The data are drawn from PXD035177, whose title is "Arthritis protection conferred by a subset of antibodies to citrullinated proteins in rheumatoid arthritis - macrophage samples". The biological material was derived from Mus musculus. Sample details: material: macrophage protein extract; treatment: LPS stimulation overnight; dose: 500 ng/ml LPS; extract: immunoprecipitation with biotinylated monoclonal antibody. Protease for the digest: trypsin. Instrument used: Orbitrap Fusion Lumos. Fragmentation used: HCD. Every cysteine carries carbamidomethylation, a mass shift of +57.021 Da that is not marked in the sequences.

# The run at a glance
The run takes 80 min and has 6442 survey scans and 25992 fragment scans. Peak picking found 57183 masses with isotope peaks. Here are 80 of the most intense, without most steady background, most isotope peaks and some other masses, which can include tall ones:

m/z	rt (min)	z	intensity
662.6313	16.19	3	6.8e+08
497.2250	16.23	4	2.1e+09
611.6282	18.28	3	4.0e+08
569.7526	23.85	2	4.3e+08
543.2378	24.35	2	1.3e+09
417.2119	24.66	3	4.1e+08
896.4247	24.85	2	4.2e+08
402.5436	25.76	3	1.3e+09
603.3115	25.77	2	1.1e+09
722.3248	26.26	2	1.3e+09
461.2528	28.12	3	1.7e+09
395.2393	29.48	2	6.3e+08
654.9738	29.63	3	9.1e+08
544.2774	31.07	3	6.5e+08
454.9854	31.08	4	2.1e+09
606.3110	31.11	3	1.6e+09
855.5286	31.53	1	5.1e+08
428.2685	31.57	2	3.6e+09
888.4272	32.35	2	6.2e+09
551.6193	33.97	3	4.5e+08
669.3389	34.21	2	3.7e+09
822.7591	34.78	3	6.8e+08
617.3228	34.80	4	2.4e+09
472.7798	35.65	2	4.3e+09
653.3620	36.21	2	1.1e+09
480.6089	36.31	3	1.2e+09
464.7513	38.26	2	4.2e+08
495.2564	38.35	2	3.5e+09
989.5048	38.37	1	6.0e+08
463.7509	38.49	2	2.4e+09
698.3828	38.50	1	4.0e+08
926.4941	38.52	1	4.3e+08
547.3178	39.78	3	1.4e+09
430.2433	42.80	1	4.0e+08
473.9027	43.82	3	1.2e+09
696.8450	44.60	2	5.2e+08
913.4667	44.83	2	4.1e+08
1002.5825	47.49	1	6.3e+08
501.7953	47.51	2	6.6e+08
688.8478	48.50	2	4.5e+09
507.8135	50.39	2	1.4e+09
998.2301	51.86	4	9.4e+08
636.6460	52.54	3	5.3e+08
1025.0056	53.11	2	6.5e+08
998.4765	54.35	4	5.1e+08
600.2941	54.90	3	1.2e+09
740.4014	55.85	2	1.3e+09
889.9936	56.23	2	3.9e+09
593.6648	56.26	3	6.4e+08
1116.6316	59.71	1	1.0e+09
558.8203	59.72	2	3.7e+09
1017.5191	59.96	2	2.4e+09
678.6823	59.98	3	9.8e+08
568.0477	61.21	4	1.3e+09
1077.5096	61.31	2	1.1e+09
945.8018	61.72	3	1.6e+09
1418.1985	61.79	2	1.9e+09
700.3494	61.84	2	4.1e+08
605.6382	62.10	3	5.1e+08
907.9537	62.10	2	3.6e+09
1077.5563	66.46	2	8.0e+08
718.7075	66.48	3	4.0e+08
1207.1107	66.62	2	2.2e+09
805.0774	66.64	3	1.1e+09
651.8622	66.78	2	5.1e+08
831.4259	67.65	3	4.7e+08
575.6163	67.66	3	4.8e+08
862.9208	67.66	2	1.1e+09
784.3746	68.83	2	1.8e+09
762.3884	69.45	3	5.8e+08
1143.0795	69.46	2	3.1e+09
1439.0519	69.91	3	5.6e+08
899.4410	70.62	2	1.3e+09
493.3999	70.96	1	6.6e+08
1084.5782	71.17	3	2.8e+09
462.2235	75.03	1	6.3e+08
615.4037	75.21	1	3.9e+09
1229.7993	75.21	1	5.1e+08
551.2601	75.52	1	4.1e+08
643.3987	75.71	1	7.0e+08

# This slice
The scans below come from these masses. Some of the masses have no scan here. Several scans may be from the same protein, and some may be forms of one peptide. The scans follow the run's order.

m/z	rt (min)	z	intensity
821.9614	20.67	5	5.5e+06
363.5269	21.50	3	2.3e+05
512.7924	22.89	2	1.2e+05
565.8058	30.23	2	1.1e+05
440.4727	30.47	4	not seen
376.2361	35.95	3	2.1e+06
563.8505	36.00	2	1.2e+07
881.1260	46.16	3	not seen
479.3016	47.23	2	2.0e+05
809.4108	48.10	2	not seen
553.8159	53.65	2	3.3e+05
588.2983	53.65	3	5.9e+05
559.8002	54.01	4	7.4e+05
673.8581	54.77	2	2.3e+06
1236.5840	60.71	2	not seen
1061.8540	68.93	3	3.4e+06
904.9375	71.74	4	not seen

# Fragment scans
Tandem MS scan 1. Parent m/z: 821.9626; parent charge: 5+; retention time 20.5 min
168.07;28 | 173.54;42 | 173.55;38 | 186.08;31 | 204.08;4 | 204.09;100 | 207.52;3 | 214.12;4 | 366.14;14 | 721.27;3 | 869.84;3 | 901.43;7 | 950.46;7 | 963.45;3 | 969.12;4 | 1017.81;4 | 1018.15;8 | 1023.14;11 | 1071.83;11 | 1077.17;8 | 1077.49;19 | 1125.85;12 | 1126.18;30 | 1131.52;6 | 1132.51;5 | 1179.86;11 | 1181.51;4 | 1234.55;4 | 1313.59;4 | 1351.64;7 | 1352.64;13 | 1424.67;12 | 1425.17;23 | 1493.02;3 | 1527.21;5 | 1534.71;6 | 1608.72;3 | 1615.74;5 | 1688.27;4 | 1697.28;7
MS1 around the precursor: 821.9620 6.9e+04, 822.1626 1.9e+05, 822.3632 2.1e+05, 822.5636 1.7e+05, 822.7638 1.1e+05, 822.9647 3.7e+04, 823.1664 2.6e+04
Annotation: nothing assigned
Putative peptide: unknown

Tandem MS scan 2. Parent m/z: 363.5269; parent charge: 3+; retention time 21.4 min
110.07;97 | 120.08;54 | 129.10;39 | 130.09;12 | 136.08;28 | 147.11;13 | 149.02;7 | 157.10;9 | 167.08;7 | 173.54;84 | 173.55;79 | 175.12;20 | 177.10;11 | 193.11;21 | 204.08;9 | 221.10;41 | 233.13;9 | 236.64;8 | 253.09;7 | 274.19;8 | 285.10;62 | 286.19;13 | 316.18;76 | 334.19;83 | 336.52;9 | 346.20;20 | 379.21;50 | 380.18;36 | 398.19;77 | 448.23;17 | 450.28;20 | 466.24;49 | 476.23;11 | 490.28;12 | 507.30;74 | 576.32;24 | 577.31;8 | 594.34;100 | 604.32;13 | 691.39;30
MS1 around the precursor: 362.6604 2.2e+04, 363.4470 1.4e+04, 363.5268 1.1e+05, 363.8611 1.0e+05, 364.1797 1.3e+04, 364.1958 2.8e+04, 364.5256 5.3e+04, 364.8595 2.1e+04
Annotation:
  147.11 y1 +K
  450.28 y3 +FR
  507.30 y4 +G
  594.34 y5 +S
  691.39 y6 +P
  346.20 y6²⁺
  285.10 b2 +HM(+15.99)
  398.19 b3 +L
  129.10 y1-H2O
  130.09 y1-NH3
  286.19 y2-NH3
  490.28 y4-NH3
  576.32 y5-H2O
  577.31 y5-NH3
  221.10 b2-CH4SO
  334.19 b3-CH4SO
  380.18 b3-H2O
  448.23 int. SGFR
  110.07 imm H
  120.08 imm F
Putative peptide: HM(+15.99)LPSGFRK, very strong, 98%

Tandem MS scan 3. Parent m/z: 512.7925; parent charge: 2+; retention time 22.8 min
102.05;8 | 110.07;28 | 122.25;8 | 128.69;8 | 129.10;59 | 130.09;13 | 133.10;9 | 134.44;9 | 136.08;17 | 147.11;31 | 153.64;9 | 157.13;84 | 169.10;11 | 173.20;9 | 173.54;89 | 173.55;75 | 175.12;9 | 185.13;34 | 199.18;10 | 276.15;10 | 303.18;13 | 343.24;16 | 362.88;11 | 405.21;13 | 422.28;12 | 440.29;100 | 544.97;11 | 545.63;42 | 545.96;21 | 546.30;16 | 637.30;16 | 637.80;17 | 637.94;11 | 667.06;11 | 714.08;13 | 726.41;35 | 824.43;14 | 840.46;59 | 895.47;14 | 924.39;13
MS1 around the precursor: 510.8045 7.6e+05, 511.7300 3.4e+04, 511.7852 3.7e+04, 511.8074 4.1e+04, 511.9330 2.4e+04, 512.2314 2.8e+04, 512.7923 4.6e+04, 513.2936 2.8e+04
Annotation:
  147.11 y1 +K
  343.24 y3 +PV
  440.29 y4 +P
  726.41 y7 +SQA
  840.46 y8 +N
  185.13 b2 +AL
  129.10 y1-H2O
  130.09 y1-NH3
  422.28 y4-H2O
  157.13 a2
Putative peptide: ALNSQAPPVK, very strong, 99%

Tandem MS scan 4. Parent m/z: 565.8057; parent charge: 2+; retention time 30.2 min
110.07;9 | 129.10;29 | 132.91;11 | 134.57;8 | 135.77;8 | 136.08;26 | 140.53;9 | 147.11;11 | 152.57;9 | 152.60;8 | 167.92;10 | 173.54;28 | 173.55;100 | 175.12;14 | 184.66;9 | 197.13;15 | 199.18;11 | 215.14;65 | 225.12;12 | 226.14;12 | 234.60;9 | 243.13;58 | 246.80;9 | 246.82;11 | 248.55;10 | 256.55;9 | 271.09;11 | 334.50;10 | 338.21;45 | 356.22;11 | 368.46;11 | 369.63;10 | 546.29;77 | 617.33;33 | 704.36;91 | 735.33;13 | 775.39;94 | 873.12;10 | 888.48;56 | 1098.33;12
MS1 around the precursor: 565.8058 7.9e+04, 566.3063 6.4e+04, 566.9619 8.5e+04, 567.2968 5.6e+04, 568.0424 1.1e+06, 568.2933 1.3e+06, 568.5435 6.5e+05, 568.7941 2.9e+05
Annotation:
  147.11 y1 +K
  546.29 y6
  617.33 y7 +A
  704.36 y8 +S
  775.39 y9 +A
  888.48 y10 +L
  243.13 b2 +EL
  356.22 b3 +L
  129.10 y1-H2O
  225.12 b2-H2O
  338.21 b3-H2O
  215.14 a2
Putative peptide: ELLASAPTGSGK, very strong, 99%

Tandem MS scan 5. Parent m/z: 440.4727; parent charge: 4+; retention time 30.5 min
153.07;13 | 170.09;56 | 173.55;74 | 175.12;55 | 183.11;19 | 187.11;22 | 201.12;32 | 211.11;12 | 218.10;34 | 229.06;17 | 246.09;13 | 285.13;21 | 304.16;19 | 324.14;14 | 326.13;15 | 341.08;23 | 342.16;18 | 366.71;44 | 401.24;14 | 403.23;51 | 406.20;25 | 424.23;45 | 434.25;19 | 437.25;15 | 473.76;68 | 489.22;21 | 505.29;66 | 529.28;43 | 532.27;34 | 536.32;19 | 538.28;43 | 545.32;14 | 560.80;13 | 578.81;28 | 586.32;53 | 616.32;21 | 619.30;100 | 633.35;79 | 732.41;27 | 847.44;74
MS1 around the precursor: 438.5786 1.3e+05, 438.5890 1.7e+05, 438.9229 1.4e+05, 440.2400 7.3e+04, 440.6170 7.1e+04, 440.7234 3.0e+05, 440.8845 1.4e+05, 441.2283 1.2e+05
Annotation:
  175.12 y1 +R
  437.25 y3 +YV
  536.32 y4 +V
  401.24 y6²⁺ +HK
  578.81 y9²⁺ +PEE
  424.23 y10³⁺ +N
  285.13 b2 +HF
  342.16 b3 +G
  489.22 b4 +F
  324.14 b3-H2O
Putative peptide: HFGFNPEEHKVYVR, very strong, 99%
Another precursor seems to contribute: NMEVDVQAMKR [z=3] - b2 246.09, y3 434.25, y4 505.29, y5 633.35, y6 732.41, y7 847.44

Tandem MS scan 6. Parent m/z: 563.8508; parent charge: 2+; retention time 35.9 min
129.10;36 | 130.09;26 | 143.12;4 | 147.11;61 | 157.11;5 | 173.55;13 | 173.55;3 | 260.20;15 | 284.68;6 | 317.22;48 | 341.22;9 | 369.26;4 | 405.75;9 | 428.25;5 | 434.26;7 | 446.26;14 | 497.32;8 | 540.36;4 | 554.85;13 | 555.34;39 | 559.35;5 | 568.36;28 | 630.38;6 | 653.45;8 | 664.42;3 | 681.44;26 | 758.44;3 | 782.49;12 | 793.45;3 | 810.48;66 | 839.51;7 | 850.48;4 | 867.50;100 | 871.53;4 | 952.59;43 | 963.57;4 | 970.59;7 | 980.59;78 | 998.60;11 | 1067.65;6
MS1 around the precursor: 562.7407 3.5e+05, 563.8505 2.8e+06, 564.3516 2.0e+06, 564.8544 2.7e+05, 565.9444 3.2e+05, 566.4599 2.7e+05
Annotation:
  147.11 y1 +K
  260.20 y2 +L
  317.22 y3 +G
  446.26 y4 +E
  559.35 y5 +L
  630.38 y6 +A
  758.44 y7 +Q
  871.53 y8 +L
  970.59 y9 +V
  369.26 b3 +RVL
  497.32 b4 +Q
  568.36 b5 +A
  284.68 b5²⁺
  681.44 b6 +L
  341.22 b6²⁺
  810.48 b7 +E
  405.75 b7²⁺
  867.50 b8 +G
  434.26 b8²⁺
  980.59 b9 +L
  129.10 y1-H2O
  130.09 y1-NH3
  428.25 y4-H2O
  664.42 b6-NH3
  793.45 b7-NH3
  850.48 b8-NH3
  540.36 a5
  653.45 a6
  782.49 a7
  839.51 a8
  952.59 a9
  554.85 precursor-H2O²⁺
  555.34 precursor-NH3²⁺
Putative peptide: RVLQALEGLK, very strong, 99%

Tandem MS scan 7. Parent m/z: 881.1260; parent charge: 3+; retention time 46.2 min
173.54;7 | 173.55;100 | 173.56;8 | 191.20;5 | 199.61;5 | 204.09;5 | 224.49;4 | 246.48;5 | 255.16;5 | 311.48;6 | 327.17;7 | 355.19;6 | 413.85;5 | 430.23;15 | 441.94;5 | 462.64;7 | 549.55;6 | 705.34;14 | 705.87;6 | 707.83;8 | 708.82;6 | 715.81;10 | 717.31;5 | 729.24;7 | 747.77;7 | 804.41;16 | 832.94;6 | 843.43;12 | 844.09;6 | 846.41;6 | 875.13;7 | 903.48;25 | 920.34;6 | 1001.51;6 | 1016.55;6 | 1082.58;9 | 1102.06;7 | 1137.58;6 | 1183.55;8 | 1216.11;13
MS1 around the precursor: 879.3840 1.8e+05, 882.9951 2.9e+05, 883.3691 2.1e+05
Annotation:
  430.23 y4
  705.34 y7 +SST
  804.41 y8 +V
  903.48 y9 +V
  1001.51 y19²⁺
  1216.11 y24²⁺
  843.43 y25³⁺ +P
  705.87 b14²⁺
  875.13 precursor-H2O³⁺
  327.17 int. PSAA
Putative peptide: LPSAATVQGDLKNDNTLVVSSTPEGK, strong, 90%

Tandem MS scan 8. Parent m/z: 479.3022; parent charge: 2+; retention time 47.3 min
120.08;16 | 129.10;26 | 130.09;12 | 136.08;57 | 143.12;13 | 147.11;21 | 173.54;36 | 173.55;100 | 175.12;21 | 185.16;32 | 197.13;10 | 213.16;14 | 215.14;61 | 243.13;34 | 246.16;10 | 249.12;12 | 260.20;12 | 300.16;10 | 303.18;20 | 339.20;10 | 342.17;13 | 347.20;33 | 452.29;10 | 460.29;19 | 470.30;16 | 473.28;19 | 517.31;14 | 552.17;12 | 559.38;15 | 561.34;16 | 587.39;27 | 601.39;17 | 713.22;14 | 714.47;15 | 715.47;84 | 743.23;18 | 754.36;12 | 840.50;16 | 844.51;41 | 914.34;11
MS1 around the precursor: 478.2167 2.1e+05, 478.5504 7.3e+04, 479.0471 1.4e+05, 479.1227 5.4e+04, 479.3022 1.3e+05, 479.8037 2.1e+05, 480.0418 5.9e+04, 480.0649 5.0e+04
Annotation:
  147.11 y1 +K
  559.38 y5
  715.47 y7 +GV
  844.51 y8 +E
  243.13 b2 +IE
  300.16 b3 +G
  129.10 y1-H2O
  130.09 y1-NH3
  215.14 a2
  470.30 precursor-H2O²⁺
Putative peptide: IEGVSLLVK, very strong, 98%

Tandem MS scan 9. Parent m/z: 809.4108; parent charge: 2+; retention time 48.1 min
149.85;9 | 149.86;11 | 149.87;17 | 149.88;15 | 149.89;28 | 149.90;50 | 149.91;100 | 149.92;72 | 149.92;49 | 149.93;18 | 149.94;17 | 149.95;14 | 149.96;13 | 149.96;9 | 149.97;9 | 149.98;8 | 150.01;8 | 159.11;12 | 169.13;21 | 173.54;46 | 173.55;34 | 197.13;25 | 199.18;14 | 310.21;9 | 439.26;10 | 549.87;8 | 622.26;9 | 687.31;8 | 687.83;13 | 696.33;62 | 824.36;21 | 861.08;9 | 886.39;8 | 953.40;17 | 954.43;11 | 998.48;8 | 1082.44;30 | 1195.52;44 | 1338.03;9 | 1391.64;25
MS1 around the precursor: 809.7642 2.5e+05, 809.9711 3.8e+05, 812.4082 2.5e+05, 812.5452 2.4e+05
Annotation:
  622.26 y5
  824.36 y7 +TT
  953.40 y8 +E
  1082.44 y9 +E
  1195.52 y10 +I
  1391.64 y12 +PV
  696.33 y12²⁺
  199.18 a2
  310.21 int. IPV
  439.26 int. PVIE
Putative peptide: LIPVIEETTSAECR, strong, 90%

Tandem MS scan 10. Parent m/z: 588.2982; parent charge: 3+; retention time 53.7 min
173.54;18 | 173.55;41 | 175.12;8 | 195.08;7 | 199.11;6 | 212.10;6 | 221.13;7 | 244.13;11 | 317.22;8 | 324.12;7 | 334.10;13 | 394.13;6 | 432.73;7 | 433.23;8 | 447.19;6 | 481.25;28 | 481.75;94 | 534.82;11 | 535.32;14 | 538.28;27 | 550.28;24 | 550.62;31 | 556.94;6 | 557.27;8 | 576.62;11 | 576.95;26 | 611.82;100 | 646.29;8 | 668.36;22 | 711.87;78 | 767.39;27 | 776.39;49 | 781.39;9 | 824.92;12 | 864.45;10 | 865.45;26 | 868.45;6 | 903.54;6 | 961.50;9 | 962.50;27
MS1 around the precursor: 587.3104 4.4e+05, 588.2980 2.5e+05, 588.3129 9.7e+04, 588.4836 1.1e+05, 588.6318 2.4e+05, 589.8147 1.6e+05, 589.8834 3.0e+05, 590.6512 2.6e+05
Annotation:
  175.12 y1 +R
  538.28 y8²⁺
  611.82 y9²⁺ +F
  668.36 y10²⁺ +L
  711.87 y11²⁺ +S
  776.39 y12²⁺ +E
  824.92 y13²⁺ +P
  550.28 y13³⁺
  212.10 b2 +NP
  767.39 y12-H2O²⁺
  195.08 b2-NH3
  324.12 b3-NH3
  550.62 y13³⁺+i
Putative peptide: NPESLFLLEEMRER, very strong, 99%

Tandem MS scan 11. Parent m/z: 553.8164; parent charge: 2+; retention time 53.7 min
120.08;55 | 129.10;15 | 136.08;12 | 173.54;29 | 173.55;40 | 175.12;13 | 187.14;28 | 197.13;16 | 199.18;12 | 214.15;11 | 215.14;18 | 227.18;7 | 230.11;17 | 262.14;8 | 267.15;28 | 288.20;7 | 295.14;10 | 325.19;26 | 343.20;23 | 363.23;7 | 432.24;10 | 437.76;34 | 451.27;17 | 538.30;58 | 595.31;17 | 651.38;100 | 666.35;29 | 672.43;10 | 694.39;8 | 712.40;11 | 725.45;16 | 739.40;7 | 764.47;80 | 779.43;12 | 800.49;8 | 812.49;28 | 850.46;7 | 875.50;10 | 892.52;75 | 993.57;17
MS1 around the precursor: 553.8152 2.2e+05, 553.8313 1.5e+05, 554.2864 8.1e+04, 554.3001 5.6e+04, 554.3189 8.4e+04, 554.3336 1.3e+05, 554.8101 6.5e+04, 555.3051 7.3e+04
Annotation:
  725.45 y7
  363.23 y7²⁺
  812.49 y8 +S
  295.14 b2 +FF
  129.10 y1-H2O
  267.15 a2
  120.08 imm F
Putative peptide: FFSPAILSPK, weak, 60%
Another precursor seems to contribute: LTQILSYLR [z=2] - y1 175.12, b2 215.14, y2 288.20, b3 343.20, y3 451.27, y4 538.30, y5 651.38, y6 764.47, y7 892.52, y8 993.57

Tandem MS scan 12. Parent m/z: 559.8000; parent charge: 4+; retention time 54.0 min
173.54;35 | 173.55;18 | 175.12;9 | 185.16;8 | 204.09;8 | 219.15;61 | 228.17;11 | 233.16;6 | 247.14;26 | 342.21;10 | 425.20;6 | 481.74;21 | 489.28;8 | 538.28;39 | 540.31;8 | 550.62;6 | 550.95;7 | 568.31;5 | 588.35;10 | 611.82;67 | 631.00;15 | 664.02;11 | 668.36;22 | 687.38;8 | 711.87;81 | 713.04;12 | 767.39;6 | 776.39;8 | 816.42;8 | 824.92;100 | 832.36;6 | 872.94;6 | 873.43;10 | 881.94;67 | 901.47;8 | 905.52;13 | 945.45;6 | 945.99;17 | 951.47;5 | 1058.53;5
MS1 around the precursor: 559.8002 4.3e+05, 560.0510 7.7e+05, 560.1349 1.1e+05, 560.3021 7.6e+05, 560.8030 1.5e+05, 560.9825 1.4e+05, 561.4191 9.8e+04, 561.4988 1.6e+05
Relative to scan 10, the neutral mass is about 473.30 Da heavier. Recurring here: that scan's y1, y8²⁺, y9²⁺, y10²⁺, y11²⁺, y12²⁺ and y13²⁺.
Annotation:
  175.12 y1 +R
  425.20 y6²⁺
  481.74 y7²⁺ +L
  538.28 y8²⁺ +L
  611.82 y9²⁺ +F
  668.36 y10²⁺ +L
  711.87 y11²⁺ +S
  776.39 y12²⁺ +E
  824.92 y13²⁺ +P
  881.94 y14²⁺ +N
  945.99 y15²⁺ +K
  631.00 y15³⁺
  664.02 y16³⁺ +V
  713.04 y17³⁺ +F
  247.14 b2 +VF
  588.35 b5 +VKN
  901.47 b8 +PES
  832.36 y6-NH3
  945.45 y7-NH3
  1058.53 y8-NH3
  767.39 y12-H2O²⁺
  872.94 y14-H2O²⁺
  873.43 y14-NH3²⁺
  219.15 a2
  228.17 int. VK
  342.21 int. VKN
  489.28 int. FVKN
Putative peptide: VFVKNPESLFLLEEMRER, very strong, 99%

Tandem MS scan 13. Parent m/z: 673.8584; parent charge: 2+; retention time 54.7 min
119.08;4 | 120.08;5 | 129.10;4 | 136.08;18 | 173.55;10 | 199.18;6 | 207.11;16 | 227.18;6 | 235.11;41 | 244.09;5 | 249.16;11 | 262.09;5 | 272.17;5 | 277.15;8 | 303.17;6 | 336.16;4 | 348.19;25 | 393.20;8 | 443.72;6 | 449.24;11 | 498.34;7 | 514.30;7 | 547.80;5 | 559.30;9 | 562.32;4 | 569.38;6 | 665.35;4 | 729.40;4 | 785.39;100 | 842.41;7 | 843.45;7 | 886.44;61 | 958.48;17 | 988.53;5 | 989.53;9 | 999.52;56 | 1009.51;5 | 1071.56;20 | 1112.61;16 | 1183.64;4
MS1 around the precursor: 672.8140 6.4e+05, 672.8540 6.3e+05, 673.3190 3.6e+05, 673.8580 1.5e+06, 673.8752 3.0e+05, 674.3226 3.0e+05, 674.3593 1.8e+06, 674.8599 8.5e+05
Annotation:
  272.17 y2 +PR
  559.30 y4 +TW
  785.39 y6 +PE
  393.20 y6²⁺
  886.44 y7 +T
  443.72 y7²⁺
  999.52 y8 +L
  1112.61 y9 +I
  1183.64 y10 +A
  235.11 b2 +YA
  348.19 b3 +I
  562.32 b5 +LT
  547.80 y9-H2O²⁺
  207.11 a2
  665.35 precursor-NH3²⁺
  199.18 int. IL-CO
  227.18 int. IL
  136.08 imm Y
Putative peptide: YAILTPETWPR, very strong, 99%
Another precursor seems to contribute: YLLDNCAPLLR [z=2] - b2 277.15, y4 498.34, y5 569.38, y6 729.40, y7 843.45, y8 958.48, y9 1071.56

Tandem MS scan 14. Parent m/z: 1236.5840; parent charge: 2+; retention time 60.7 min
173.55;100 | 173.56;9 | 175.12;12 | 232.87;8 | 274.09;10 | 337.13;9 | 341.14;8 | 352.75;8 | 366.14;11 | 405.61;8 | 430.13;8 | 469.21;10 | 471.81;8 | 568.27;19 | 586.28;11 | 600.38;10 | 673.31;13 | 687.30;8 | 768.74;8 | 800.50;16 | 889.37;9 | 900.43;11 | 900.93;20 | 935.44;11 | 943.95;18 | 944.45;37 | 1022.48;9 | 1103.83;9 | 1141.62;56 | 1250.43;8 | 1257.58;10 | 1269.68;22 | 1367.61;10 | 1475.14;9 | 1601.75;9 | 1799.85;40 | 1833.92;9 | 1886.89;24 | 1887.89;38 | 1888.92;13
Annotation:
  175.12 y1 +R
  600.38 y5
  800.50 y7 +SL
  1141.62 y10 +PED
  1269.68 y12 +GA
  1601.75 y15 +GCD
  1799.85 y17 +PT
  900.43 y17²⁺
  1886.89 y18 +S
  943.95 y18²⁺
  586.28 b7
  673.31 b8 +S
  935.44 y18-NH3²⁺
  341.14 b4-H2O
  469.21 b6-H2O
  568.27 b7-H2O
  900.93 y17²⁺+i
  944.45 y18²⁺+i
  1887.89 y18+i
Putative peptide: GATEAGVSPTGCDGAPEDSLAQLLR, strong, 90%

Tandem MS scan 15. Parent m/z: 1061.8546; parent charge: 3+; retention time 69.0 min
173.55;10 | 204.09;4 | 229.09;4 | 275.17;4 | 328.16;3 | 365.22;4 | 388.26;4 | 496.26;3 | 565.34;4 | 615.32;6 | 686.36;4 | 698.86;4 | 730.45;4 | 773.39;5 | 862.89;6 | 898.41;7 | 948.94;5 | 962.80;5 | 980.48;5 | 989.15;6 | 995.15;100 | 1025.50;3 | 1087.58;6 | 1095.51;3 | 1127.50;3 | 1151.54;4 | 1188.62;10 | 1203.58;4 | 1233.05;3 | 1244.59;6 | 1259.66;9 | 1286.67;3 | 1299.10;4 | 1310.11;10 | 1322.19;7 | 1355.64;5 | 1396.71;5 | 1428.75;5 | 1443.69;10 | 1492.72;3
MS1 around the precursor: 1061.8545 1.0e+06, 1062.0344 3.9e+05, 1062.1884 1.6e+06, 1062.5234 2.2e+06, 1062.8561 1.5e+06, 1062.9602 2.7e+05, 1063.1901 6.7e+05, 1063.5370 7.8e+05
Annotation:
  275.17 y2 +QK
  388.26 y3 +L
  730.45 y6 +QTL
  1087.58 y11
  1188.62 y12 +T
  1259.66 y13 +A
  1396.71 y14 +H
  698.86 y14²⁺
  1151.54 y22²⁺
  1244.59 y24²⁺ +SV
  1310.11 y25²⁺ +M
  1443.69 y28²⁺ +PGI
  962.80 y28³⁺
  995.15 y29³⁺ +P
  565.34 b6
  365.22 int. PPGI
  496.26 int. PPGIM
Putative peptide: LSPPGIMSVLDDVCATMHATGGGADQTLLQK, strong, 90%

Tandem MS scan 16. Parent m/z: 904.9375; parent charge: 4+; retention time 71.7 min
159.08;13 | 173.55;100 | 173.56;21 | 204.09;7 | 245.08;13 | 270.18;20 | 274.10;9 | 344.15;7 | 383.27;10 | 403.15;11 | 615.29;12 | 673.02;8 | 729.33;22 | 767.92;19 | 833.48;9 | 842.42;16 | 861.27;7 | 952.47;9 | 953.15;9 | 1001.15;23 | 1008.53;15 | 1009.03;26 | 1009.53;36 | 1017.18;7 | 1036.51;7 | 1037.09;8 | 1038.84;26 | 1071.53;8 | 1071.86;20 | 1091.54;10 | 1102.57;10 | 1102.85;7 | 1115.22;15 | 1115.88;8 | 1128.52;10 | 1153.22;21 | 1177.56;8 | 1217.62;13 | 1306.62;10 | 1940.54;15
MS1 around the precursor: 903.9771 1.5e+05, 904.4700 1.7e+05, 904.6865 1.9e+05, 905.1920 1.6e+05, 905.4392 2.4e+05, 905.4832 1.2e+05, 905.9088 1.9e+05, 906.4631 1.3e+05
Annotation:
  729.33 y5
  842.42 y6 +I
  1102.57 y8 +FL
  1177.56 y18²⁺
  1038.84 y25³⁺
  1071.86 y26³⁺ +V
  1153.22 y28³⁺ +DE
  159.08 b2 +SA
  274.10 b3 +D
  403.15 b4 +E
  615.29 b6 +VL
  1001.15 b26³⁺
  344.15 int. DEV
Putative peptide: SADEVLFSGVKEVDDFFEQEKNFLINYYNR with an M+1 precursor, moderate, 80%; alternatively SADEVLFSGVKEVDDFFEQEKN(+0.98)FLINYYNR, very weak, 5%
A deamidated peptide is hard to tell from a heavier isotope of the unmodified one.

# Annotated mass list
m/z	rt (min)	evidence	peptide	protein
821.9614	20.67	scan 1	unknown	-
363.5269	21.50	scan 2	HM(+15.99)LPSGFRK	Rpl32
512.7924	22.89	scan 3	ALNSQAPPVK	Rasa4
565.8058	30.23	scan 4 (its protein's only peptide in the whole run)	ELLASAPTGSGK	Ddx52 (rests on one peptide)
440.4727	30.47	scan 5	HFGFNPEEHKVYVR	Rnf213
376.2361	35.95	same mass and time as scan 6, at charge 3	RVLQALEGLK	Rps19
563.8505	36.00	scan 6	RVLQALEGLK	Rps19
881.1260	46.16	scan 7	LPSAATVQGDLKNDNTLVVSSTPEGK	Rnf213
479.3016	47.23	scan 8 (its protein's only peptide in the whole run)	IEGVSLLVK	Rpl7l1 (rests on one peptide)
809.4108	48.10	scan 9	LIPVIEETTSAECR	Rasa4
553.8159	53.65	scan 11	FFSPAILSPK (uncertain)	Rasa4, if the peptide is right
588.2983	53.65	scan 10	NPESLFLLEEMRER	Myo1f
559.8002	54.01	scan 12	VFVKNPESLFLLEEMRER	Myo1f
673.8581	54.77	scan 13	YAILTPETWPR	Myo1f
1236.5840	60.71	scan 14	GATEAGVSPTGCDGAPEDSLAQLLR	Rasa4
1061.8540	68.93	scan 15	LSPPGIMSVLDDVCATMHATGGGADQTLLQK	Myo1f
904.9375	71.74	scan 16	SADEVLFSGVKEVDDFFEQEKNFLINYYNR with an M+1 precursor (uncertain)	Snx5

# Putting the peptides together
- Scans 3, 9 and 14: 3 peptides of Ras GTPase-activating protein 4 (Rasa4, Q6PFQ7). These scans cover residues 289-302, 559-568 and 749-773 of its 802 residues. Scan 11 may belong here too.
- Scans 5 and 7: 2 peptides of E3 ubiquitin-protein ligase RNF213 (Rnf213, E9Q555). These scans cover residues 25-50 and 359-372 of its 5148 residues.
- Scans 10, 12, 13 and 15: 4 peptides of Unconventional myosin-If (Myo1f, P70248). These scans cover residues 452-482, 634-644 and 674-691 of its 1099 residues.